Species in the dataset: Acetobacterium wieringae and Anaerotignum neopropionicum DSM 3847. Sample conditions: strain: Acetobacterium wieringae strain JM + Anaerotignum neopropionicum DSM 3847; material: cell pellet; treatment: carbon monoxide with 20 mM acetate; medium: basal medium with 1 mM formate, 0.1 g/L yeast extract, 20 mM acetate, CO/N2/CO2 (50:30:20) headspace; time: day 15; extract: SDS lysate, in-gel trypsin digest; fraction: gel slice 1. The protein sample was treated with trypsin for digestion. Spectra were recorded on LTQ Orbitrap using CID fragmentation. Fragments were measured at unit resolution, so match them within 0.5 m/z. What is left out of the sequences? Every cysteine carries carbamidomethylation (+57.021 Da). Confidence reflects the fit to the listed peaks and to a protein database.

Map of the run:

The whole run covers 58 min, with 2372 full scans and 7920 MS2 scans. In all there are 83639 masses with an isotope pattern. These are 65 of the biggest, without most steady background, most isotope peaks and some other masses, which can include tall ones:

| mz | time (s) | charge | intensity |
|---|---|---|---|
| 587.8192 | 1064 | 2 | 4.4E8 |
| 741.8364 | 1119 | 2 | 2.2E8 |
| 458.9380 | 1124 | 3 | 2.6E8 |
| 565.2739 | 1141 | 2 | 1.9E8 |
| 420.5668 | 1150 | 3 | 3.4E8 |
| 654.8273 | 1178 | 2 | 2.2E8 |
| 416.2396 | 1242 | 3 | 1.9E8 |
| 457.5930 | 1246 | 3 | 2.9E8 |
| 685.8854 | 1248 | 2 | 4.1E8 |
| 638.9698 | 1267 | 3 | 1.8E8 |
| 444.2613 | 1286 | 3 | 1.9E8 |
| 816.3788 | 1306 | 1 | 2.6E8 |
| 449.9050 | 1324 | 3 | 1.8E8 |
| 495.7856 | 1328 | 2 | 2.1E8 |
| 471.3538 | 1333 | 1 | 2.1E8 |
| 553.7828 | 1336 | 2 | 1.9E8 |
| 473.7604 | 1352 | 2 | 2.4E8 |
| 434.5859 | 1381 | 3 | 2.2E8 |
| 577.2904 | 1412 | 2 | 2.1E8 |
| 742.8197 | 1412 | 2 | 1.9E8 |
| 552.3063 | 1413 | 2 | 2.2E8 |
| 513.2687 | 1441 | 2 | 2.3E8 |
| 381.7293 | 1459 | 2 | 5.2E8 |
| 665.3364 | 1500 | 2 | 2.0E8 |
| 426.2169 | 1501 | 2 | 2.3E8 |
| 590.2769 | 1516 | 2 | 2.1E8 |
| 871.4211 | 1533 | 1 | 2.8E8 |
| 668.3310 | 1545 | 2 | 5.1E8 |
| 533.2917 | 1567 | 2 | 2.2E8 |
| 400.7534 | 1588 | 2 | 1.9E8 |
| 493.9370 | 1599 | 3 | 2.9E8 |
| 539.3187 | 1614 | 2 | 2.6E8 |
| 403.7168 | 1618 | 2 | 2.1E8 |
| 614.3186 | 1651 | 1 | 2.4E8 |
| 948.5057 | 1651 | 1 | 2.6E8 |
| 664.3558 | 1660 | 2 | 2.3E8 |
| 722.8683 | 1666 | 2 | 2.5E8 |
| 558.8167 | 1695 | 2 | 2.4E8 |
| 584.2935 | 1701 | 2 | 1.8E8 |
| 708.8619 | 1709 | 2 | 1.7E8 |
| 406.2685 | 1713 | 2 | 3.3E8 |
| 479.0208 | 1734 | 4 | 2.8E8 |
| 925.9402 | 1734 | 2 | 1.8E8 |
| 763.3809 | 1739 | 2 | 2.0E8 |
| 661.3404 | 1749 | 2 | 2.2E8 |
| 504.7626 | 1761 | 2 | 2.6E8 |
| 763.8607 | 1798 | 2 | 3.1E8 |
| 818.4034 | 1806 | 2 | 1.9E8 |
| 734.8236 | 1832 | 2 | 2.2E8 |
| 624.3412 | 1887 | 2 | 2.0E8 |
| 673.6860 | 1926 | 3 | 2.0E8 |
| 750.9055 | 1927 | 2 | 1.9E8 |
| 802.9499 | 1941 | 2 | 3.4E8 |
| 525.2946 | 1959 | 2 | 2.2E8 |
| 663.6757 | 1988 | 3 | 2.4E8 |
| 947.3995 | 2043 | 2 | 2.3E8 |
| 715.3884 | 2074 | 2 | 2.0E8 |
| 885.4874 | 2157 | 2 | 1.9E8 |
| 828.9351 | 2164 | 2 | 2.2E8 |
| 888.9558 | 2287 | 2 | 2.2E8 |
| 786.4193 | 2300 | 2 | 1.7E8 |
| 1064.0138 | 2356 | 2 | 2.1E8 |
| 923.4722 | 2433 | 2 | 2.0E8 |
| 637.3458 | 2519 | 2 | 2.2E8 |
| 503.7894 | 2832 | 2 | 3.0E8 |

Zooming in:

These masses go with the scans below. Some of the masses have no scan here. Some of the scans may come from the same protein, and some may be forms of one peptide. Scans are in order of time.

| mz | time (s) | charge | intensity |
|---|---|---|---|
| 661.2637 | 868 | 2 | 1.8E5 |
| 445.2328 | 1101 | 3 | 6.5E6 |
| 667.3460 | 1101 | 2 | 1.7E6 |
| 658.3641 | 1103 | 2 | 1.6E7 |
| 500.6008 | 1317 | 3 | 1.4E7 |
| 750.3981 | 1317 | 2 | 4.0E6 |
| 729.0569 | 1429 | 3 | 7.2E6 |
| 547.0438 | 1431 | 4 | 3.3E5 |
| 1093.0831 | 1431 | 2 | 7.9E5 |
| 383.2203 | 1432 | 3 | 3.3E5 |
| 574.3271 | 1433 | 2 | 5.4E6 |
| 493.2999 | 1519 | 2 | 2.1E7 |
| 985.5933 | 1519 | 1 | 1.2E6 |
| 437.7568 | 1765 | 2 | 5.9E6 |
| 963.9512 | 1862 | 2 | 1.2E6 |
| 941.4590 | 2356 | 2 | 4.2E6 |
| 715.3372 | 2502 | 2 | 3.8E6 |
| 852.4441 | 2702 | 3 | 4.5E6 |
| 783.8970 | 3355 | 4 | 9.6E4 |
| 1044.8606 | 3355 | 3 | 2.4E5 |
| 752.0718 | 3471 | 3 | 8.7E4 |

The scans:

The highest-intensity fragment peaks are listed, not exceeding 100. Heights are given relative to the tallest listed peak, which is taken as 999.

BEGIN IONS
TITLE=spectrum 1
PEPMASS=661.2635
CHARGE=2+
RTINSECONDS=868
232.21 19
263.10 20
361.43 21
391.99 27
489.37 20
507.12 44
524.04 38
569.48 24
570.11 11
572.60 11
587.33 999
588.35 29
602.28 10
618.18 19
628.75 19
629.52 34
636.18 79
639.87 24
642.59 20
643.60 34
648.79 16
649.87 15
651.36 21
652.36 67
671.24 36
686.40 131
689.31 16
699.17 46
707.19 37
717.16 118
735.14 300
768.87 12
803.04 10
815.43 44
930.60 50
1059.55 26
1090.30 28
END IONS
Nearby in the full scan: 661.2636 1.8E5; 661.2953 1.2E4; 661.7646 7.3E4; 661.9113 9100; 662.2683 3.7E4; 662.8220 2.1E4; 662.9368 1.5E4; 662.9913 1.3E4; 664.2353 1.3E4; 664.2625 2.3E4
Peak labels: y2 at 232.21; y3 at 361.43; y5 at 587.33; y6 at 686.40; y7 at 815.43; y8 at 930.60; y9 at 1059.55; b3 at 391.99; b4 at 507.12; b5 at 636.18; b6 at 735.14; b9 at 1090.30; y5-H2O at 569.48; b5-H2O at 618.18; b6-H2O at 717.16; precursor-H2O²⁺ at 652.36; y5+i at 588.35
Candidate: M(ox)DEDEVPEEGR
Assignment confidence: almost certain

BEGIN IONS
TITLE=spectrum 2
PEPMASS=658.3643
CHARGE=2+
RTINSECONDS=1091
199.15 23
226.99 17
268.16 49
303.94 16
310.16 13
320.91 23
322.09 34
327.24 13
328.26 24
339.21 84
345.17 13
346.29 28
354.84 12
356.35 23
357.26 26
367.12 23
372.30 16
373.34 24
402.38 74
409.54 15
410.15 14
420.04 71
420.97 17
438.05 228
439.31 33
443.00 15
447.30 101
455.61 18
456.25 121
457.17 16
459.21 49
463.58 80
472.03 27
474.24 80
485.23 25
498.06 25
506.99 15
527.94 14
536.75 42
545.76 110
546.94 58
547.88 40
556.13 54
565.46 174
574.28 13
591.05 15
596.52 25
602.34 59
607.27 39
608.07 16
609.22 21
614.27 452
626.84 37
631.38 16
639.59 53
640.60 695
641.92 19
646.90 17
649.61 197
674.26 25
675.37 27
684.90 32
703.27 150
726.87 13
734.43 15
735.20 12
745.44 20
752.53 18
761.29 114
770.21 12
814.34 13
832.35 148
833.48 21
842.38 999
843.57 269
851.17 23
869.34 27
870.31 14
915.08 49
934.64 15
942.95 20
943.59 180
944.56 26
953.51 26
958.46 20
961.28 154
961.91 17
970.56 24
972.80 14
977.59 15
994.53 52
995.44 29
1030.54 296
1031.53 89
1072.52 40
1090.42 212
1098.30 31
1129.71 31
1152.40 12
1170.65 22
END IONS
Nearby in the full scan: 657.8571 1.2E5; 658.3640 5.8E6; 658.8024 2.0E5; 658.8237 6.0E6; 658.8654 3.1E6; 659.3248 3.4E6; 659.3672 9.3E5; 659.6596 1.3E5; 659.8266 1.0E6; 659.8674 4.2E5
Peak labels: y3 at 346.29; y4 at 447.30; y6 at 674.26; y8 at 842.38; y9 at 943.59; y10 at 1030.54; y11 at 1129.71; y11²⁺ at 565.46; b5 at 474.24; b9 at 869.34; b10 at 970.56; y3-H2O at 328.26; b3-H2O at 268.16; b5-H2O at 456.25; b10-NH3 at 953.51; a7 at 614.27; precursor-H2O²⁺ at 649.61; b5-H2O+i at 457.17; y8+i at 843.57; b9+i at 870.31; y9+i at 944.56; y10+i at 1031.53
Candidate: VSVSTPAQVTQAK
Assignment confidence: almost certain

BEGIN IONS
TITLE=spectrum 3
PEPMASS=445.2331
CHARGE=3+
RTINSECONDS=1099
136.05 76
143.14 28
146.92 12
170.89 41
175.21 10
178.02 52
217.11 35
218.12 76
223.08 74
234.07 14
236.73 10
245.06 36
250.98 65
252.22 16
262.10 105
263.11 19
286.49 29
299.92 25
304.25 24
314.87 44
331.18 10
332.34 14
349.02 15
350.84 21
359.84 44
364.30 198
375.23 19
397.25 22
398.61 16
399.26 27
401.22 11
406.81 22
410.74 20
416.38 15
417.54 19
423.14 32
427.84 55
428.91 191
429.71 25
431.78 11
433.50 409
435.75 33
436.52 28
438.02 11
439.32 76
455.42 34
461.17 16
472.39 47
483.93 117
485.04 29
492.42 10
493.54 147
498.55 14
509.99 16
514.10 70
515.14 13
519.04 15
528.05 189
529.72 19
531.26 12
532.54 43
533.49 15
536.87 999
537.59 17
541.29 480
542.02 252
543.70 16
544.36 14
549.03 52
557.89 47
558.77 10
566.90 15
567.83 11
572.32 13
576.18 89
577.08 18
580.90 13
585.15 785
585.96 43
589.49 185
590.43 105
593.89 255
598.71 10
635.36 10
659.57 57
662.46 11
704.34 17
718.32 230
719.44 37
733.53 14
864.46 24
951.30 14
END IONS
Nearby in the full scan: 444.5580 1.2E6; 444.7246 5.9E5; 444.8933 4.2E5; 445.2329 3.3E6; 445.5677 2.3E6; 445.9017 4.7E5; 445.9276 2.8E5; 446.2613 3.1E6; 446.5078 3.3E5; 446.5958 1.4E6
Peak labels: y4 at 472.39; y5²⁺ at 314.87; y6²⁺ at 364.30; y7²⁺ at 428.91; y8²⁺ at 493.54; y10²⁺ at 593.89; b5²⁺ at 304.25; y2 or b2 at 262.10; b9-H2O²⁺ or y9-H2O²⁺ at 528.05; y9²⁺ or b9²⁺ at 536.87
Candidate: FNSEEVRPISR
Assignment confidence: almost certain

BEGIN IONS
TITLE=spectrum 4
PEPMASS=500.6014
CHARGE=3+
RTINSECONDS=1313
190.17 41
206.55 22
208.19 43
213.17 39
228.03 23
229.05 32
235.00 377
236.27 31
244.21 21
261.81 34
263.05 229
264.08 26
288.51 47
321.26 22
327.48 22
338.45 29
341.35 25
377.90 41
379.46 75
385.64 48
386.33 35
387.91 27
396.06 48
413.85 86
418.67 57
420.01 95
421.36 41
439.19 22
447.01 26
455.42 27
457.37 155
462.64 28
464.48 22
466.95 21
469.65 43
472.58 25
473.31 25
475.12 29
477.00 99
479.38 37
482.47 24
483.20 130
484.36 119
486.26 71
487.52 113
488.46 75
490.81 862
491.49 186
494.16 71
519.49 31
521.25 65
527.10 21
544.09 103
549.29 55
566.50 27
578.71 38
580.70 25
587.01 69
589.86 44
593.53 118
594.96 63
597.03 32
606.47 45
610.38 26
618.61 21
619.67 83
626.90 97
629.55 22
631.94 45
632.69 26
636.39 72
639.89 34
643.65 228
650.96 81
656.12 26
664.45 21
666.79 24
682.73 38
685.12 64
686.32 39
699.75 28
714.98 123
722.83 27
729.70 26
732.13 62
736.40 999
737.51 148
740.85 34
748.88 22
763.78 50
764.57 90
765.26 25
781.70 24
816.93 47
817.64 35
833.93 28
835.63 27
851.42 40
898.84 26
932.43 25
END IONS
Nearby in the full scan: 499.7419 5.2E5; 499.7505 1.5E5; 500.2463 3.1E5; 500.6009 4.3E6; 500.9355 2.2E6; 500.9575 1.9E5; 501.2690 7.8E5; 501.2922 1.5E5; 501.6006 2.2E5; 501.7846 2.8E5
Peak labels: y9²⁺ at 487.52; y10²⁺ at 544.09; y11²⁺ at 593.53; y12²⁺ at 650.96; y14²⁺ at 714.98; y14³⁺ at 477.00; b10²⁺ at 490.81; b13²⁺ at 626.90
Candidate: AGADVLVAHM(ox)GLTTK
Assignment confidence: highly likely

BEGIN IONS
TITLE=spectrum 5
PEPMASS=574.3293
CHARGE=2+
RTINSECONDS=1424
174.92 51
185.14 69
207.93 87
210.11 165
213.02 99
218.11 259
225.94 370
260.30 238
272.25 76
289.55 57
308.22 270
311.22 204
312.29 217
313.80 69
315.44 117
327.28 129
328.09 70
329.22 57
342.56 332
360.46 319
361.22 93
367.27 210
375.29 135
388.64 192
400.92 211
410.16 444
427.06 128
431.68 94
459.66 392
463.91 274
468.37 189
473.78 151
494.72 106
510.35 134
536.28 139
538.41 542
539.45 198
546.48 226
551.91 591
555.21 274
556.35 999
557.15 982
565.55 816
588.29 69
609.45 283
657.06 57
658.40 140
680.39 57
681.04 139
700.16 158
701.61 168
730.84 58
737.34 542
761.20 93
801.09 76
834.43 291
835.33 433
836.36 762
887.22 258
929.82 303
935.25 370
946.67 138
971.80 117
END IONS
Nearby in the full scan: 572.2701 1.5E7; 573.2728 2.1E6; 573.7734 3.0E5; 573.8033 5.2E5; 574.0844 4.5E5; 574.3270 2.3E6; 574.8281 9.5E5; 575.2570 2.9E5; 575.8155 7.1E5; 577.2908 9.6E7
Peak labels: y1 at 174.92; y2 at 272.25; y5 at 609.45; y6 at 680.39; y7 at 737.34; y8 at 836.36; y9 at 935.25; b2 at 213.02; b3 at 312.29; a2 at 185.14; b5 or y9²⁺ at 468.37; precursor-H2O²⁺ at 565.55
Candidate: LVVVGASSYPR
Assignment confidence: almost certain

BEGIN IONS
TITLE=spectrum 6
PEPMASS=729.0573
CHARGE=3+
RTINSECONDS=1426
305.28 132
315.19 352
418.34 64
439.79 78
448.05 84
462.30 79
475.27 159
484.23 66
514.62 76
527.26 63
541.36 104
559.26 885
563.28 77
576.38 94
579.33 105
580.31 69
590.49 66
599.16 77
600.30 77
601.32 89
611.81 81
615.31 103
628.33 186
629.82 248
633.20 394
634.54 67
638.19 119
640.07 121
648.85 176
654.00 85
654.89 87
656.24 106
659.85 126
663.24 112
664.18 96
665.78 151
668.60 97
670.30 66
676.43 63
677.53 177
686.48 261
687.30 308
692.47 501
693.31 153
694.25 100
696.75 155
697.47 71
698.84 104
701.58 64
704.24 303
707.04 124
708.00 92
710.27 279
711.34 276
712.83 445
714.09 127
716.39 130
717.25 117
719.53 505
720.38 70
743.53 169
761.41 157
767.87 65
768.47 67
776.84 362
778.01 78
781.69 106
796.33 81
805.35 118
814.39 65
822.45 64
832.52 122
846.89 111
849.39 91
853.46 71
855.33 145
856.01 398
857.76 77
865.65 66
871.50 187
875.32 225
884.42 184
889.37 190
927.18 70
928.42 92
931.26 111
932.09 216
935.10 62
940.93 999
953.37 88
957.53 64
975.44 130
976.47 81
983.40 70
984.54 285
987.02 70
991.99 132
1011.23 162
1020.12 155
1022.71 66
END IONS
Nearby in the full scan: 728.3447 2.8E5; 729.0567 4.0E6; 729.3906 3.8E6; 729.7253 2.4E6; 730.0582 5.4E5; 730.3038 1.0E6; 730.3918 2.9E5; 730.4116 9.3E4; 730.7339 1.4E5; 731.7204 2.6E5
Peak labels: y4 at 418.34; y5 at 475.27; y6 at 576.38; y7 at 633.20; y8 at 704.24; y9 at 761.41; y10 at 832.52; y11 at 889.37; b4 at 527.26; b5 at 656.24; b11²⁺ at 599.16; b12²⁺ at 648.85; b13²⁺ at 677.53; b14²⁺ at 712.83; b16²⁺ at 776.84; b17²⁺ at 805.35; b18²⁺ at 856.01; b19²⁺ at 884.42; b20²⁺ at 940.93; b21²⁺ at 984.54; b22²⁺ at 1020.12; y10-H2O at 814.39; b5-H2O at 638.19; b6-NH3 at 710.27
Candidate: LREQEANGISVVGAGAGTGISAK
Assignment confidence: almost certain

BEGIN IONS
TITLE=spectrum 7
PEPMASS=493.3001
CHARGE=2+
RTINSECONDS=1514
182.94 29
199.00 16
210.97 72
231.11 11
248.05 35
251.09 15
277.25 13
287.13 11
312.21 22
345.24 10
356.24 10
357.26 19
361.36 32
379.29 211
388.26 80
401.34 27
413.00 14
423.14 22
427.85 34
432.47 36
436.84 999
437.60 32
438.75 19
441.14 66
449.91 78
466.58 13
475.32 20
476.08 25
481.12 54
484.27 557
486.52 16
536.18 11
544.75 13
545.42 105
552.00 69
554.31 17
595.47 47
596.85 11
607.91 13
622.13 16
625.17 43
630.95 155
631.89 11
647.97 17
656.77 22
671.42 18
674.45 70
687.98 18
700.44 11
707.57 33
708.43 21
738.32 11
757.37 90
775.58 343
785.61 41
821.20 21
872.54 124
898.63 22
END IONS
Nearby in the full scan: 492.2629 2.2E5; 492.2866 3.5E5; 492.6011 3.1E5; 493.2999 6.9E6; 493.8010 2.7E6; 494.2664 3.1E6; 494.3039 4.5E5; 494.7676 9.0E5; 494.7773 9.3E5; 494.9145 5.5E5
Peak labels: y2 at 248.05; y3 at 361.36; y4 at 432.47; y5 at 545.42; y6 at 674.45; y7 at 775.58; y7²⁺ at 388.26; y8 at 872.54; y8²⁺ at 436.84; b3 at 312.21; b4 at 441.14; y7-H2O at 757.37; y7-H2O²⁺ at 379.29; b4-H2O at 423.14; precursor-H2O²⁺ at 484.27
Candidate: LPTEIAITK
Assignment confidence: almost certain

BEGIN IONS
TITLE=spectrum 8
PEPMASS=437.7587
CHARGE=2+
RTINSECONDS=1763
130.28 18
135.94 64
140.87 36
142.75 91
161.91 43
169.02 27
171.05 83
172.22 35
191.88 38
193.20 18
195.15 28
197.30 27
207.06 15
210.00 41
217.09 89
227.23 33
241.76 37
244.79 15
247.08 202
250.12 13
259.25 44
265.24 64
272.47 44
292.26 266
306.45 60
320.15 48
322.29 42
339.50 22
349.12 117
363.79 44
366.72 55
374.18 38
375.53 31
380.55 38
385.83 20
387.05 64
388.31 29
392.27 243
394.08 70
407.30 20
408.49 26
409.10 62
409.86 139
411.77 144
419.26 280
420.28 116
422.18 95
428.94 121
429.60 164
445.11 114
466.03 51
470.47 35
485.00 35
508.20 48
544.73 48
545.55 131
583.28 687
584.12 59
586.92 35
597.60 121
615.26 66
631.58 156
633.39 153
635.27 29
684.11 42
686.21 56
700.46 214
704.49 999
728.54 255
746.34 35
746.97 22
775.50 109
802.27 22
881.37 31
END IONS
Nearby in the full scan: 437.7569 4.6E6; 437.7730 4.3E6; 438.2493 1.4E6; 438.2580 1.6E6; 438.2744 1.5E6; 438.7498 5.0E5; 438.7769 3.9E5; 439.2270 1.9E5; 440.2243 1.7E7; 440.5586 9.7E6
Peak labels: y5 at 633.39; y6 at 704.49; y7 at 775.50; b2 at 171.05; b6 at 597.60; b7 at 728.54; y3-NH3 at 374.18; a7 at 700.46; precursor-H2O²⁺ at 428.94
Candidate: VAALELMK
Assignment confidence: about even

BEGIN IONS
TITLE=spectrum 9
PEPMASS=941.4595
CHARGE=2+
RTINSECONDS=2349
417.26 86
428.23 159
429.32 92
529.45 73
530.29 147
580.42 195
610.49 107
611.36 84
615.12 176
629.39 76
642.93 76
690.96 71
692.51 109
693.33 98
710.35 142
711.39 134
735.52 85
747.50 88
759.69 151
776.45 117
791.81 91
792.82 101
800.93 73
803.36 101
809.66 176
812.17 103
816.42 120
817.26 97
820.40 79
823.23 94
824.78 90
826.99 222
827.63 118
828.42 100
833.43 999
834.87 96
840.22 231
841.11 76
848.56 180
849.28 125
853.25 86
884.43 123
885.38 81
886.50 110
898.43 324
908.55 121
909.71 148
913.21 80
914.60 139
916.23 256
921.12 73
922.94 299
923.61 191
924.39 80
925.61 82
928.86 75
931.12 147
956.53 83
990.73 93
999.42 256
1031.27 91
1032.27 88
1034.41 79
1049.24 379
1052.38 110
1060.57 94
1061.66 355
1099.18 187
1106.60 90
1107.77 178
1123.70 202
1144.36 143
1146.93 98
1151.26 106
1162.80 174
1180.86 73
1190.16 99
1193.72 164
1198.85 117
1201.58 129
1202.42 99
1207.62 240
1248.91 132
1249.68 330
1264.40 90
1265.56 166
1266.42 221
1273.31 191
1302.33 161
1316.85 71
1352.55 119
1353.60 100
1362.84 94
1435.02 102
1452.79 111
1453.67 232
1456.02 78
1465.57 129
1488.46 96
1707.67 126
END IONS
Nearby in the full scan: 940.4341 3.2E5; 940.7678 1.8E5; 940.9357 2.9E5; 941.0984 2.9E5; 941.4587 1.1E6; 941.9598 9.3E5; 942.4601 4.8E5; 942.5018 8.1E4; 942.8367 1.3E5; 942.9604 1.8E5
Peak labels: y3 at 417.26; y4 at 580.42; y6 at 776.45; y7 at 833.43; y9 at 1061.66; y10 at 1162.80; y11 at 1249.68; y12 at 1362.84; y13²⁺ at 747.50; y14²⁺ at 812.17; b9 at 1049.24; b10 at 1106.60; b13 at 1465.57; b15 at 1707.67; b7-H2O at 803.36
Candidate: VCEMLSTLDGPVYIER
Assignment confidence: almost certain

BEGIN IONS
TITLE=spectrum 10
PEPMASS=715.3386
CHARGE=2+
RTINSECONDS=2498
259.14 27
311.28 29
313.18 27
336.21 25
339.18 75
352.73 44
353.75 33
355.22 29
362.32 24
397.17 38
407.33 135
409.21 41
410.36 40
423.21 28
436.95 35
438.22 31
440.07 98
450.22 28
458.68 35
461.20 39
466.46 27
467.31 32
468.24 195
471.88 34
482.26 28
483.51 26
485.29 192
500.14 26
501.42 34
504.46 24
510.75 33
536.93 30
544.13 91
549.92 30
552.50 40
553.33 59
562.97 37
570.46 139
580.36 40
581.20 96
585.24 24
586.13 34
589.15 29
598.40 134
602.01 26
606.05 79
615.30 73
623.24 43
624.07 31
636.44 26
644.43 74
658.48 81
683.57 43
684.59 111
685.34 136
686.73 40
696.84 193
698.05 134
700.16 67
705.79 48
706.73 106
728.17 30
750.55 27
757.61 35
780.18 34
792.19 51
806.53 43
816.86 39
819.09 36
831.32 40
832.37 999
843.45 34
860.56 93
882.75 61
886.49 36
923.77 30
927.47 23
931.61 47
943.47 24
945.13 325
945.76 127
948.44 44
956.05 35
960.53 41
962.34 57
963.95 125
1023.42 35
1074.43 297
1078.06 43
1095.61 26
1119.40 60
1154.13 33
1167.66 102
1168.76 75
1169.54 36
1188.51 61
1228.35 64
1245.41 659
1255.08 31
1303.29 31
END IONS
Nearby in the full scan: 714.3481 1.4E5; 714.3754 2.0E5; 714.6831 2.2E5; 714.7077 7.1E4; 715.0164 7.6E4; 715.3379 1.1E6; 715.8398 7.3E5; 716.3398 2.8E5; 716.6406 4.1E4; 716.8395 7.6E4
Peak labels: y3 at 407.33; y4 at 570.46; y5 at 685.34; y6 at 832.37; y7 at 945.13; y8 at 1074.43; y9 at 1188.51; y10 at 1245.41; b5 at 485.29; b6 at 598.40; b8 at 860.56; b9 at 1023.42; y2-NH3 at 259.14; y4-NH3 at 553.33; y7-H2O at 927.47; b4-NH3 at 339.18; b5-H2O at 467.31; b5-NH3 at 468.24; b6-H2O at 580.36; b6-NH3 at 581.20; b8-NH3 at 843.45; precursor-H2O²⁺ at 706.73
Candidate: AIGNEIFDYMEK
Assignment confidence: almost certain

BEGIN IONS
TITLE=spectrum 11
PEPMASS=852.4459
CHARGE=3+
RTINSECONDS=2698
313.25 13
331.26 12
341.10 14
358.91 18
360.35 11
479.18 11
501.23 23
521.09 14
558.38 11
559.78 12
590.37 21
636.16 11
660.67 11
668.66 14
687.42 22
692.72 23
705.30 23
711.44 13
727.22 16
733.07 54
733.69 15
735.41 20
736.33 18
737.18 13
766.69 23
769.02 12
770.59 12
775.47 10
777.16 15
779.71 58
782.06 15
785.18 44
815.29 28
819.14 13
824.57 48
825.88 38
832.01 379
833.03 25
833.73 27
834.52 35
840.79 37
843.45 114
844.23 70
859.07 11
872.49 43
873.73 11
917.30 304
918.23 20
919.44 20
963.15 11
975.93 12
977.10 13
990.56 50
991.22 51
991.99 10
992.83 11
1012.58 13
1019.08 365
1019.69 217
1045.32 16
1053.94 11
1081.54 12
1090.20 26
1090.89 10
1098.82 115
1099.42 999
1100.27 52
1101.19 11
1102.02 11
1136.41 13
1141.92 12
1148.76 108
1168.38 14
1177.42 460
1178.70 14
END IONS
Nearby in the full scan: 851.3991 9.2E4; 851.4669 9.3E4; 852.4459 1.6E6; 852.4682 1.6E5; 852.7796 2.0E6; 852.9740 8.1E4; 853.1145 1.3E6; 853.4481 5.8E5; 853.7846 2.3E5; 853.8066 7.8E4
Peak labels: y8 at 872.49; y12²⁺ at 692.72; y15²⁺ at 815.29; y16²⁺ at 843.45; y17²⁺ at 917.30; y18²⁺ at 990.56; y19²⁺ at 1019.08; y20²⁺ at 1099.42; y21²⁺ at 1148.76; y22²⁺ at 1177.42; y22³⁺ at 785.18; b5-H2O at 501.23; b7-H2O at 705.30
Candidate: TTGVCGFFGASSIERLPTEIAITK
Assignment confidence: almost certain

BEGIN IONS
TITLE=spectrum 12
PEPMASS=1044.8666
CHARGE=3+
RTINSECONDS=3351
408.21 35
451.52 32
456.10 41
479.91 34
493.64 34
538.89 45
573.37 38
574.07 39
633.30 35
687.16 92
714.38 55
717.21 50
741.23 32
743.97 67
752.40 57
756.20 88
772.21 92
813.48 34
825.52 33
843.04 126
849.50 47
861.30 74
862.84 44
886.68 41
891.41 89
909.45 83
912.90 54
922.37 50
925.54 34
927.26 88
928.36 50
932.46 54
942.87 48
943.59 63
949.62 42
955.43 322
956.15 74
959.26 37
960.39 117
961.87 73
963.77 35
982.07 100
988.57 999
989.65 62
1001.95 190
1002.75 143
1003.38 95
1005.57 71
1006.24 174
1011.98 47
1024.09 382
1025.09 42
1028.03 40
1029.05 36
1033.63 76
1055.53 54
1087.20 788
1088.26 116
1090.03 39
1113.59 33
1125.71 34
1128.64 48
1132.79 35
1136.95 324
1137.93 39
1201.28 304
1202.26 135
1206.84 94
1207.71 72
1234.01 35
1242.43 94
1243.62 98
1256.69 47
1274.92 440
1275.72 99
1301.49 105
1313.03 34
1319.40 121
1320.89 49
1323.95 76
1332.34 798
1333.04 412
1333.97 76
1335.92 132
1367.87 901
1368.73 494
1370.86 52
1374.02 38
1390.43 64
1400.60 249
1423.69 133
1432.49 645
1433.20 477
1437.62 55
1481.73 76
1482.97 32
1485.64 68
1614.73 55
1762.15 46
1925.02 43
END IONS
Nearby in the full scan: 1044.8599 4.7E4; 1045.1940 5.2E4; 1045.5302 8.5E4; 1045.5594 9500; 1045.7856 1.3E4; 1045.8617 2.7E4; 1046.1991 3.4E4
Peak labels: y5 at 573.37; y7 at 849.50; y11 at 1319.40; y12 at 1432.49; y16²⁺ at 909.45; y18²⁺ at 1001.95; y20²⁺ at 1087.20; y21²⁺ at 1136.95; y22²⁺ at 1201.28; y23²⁺ at 1274.92; y24²⁺ at 1332.34; y25²⁺ at 1367.87; y27²⁺ at 1481.73; y27³⁺ at 988.57; b8 at 861.30; b9 at 960.39; y11-H2O at 1301.49; y13-H2O at 1485.64; y26³⁺ or b19-H2O²⁺ at 955.43; y26-NH3²⁺ or y26-H2O²⁺ at 1423.69
Candidate: GLVEADM(ox)EVVADAIEAALINKDM(ox)ELALEK
Assignment confidence: almost certain

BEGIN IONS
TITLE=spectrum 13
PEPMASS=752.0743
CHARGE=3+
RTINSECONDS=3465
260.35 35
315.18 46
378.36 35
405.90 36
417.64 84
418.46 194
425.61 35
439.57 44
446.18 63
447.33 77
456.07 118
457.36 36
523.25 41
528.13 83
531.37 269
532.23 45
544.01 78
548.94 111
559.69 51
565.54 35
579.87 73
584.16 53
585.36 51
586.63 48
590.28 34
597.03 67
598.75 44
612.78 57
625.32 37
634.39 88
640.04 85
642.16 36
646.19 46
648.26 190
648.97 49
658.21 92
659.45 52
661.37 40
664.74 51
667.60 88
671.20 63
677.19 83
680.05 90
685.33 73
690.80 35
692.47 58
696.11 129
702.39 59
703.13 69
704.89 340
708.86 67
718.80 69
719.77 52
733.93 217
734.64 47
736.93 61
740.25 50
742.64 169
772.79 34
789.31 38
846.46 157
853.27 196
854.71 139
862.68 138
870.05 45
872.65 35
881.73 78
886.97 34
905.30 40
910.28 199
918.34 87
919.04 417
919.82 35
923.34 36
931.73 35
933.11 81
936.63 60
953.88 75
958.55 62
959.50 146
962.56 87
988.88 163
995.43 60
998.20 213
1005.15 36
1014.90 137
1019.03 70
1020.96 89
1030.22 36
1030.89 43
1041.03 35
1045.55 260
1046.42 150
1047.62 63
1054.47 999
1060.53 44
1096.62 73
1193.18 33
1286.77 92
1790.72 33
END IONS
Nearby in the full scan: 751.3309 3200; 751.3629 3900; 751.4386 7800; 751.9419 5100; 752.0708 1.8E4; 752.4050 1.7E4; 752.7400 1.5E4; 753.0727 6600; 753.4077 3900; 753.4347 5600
Peak labels: y2 at 260.35; y4 at 418.46; y5 at 531.37; y8 at 846.46; y9 at 959.50; y11²⁺ at 579.87; b5 at 528.13; b10 at 1096.62; b10²⁺ at 548.94; b11²⁺ at 612.78; b12²⁺ at 648.26; b13²⁺ at 704.89; b16²⁺ at 862.68; b17²⁺ at 919.04; b18²⁺ at 962.56; b19²⁺ at 998.20; b20²⁺ at 1054.47; b6-NH3 at 625.32; b13-H2O²⁺ at 696.11; b17-H2O²⁺ at 910.28; b20-H2O²⁺ at 1045.55; y5+i at 532.23
Candidate: KNVGENPDLEQALDTVLSAIK
Assignment confidence: almost certain

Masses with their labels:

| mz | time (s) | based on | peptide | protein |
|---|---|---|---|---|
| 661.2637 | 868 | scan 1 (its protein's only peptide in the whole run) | M(ox)DEDEVPEEGR | Capsid protein (A0A136WGA8) (rests on one peptide) |
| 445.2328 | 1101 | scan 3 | FNSEEVRPISR | gyrA |
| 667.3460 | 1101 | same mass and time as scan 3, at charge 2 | FNSEEVRPISR | gyrA |
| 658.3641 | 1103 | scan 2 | VSVSTPAQVTQAK | 2-oxoglutarate oxidoreductase subunit KorB (A0A136WE36) |
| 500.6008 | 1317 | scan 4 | AGADVLVAHM(ox)GLTTK | Phosphoenolpyruvate hydrolase family protein (A0A1F2PK07) |
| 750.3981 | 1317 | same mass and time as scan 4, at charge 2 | AGADVLVAHM(ox)GLTTK | Phosphoenolpyruvate hydrolase family protein (A0A1F2PK07) |
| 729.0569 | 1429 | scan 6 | LREQEANGISVVGAGAGTGISAK | Phosphoenolpyruvate hydrolase family protein (A0A1F2PK07) |
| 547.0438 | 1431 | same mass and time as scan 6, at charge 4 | LREQEANGISVVGAGAGTGISAK | Phosphoenolpyruvate hydrolase family protein (A0A1F2PK07) |
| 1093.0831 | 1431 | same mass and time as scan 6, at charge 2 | LREQEANGISVVGAGAGTGISAK | Phosphoenolpyruvate hydrolase family protein (A0A1F2PK07) |
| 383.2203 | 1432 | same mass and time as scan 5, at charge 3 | LVVVGASSYPR | glyA |
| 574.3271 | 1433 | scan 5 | LVVVGASSYPR | glyA |
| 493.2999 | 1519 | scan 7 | LPTEIAITK | Phosphoenolpyruvate hydrolase family protein (A0A1F2PK07) |
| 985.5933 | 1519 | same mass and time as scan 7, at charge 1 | LPTEIAITK | Phosphoenolpyruvate hydrolase family protein (A0A1F2PK07) |
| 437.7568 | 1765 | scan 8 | VAALELMK (uncertain) | Glycosyl hydrolase family 98 putative carbohydrate-binding module domain-containing protein (A0A5D0WUU6), if the peptide is right |
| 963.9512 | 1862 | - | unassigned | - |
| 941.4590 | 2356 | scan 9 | VCEMLSTLDGPVYIER | 2-oxoglutarate oxidoreductase subunit KorB (A0A136WE36) |
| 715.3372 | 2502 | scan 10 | AIGNEIFDYMEK | Glycosyl hydrolase family 98 putative carbohydrate-binding module domain-containing protein (A0A5D0WUU6) |
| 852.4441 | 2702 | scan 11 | TTGVCGFFGASSIERLPTEIAITK | Phosphoenolpyruvate hydrolase family protein (A0A1F2PK07) |
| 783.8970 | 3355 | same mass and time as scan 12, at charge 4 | GLVEADM(ox)EVVADAIEAALINKDM(ox)ELALEK | glyA |
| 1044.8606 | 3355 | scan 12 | GLVEADM(ox)EVVADAIEAALINKDM(ox)ELALEK | glyA |
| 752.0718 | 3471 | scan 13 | KNVGENPDLEQALDTVLSAIK | Glycosyl hydrolase family 98 putative carbohydrate-binding module domain-containing protein (A0A5D0WUU6) |

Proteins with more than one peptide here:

- Scans 2 and 9: 2 peptides of 2-oxoglutarate oxidoreductase subunit KorB (korB_2, A0A136WE36, Anaerotignum neopropionicum). These scans cover residues 160-188 of its 250 residues.
- Scans 4, 6, 7 and 11: 4 peptides of Phosphoenolpyruvate hydrolase family protein (ACWI_08350, A0A1F2PK07, Acetobacterium wieringae). These scans cover residues 12-34, 174-188 and 242-265 of its 275 residues.
- Scans 5 and 12: 2 peptides of Serine hydroxymethyltransferase (glyA, A0A5D0WWH9, Acetobacterium wieringae). These scans cover residues 168-178 and 369-397 of its 413 residues.
- Scans 10 and 13: 2 peptides of Glycosyl hydrolase family 98 putative carbohydrate-binding module domain-containing protein (FXB42_00115, A0A5D0WUU6, Acetobacterium wieringae). These scans cover residues 335-346 and 418-438 of its 766 residues. Scan 8 may belong here too.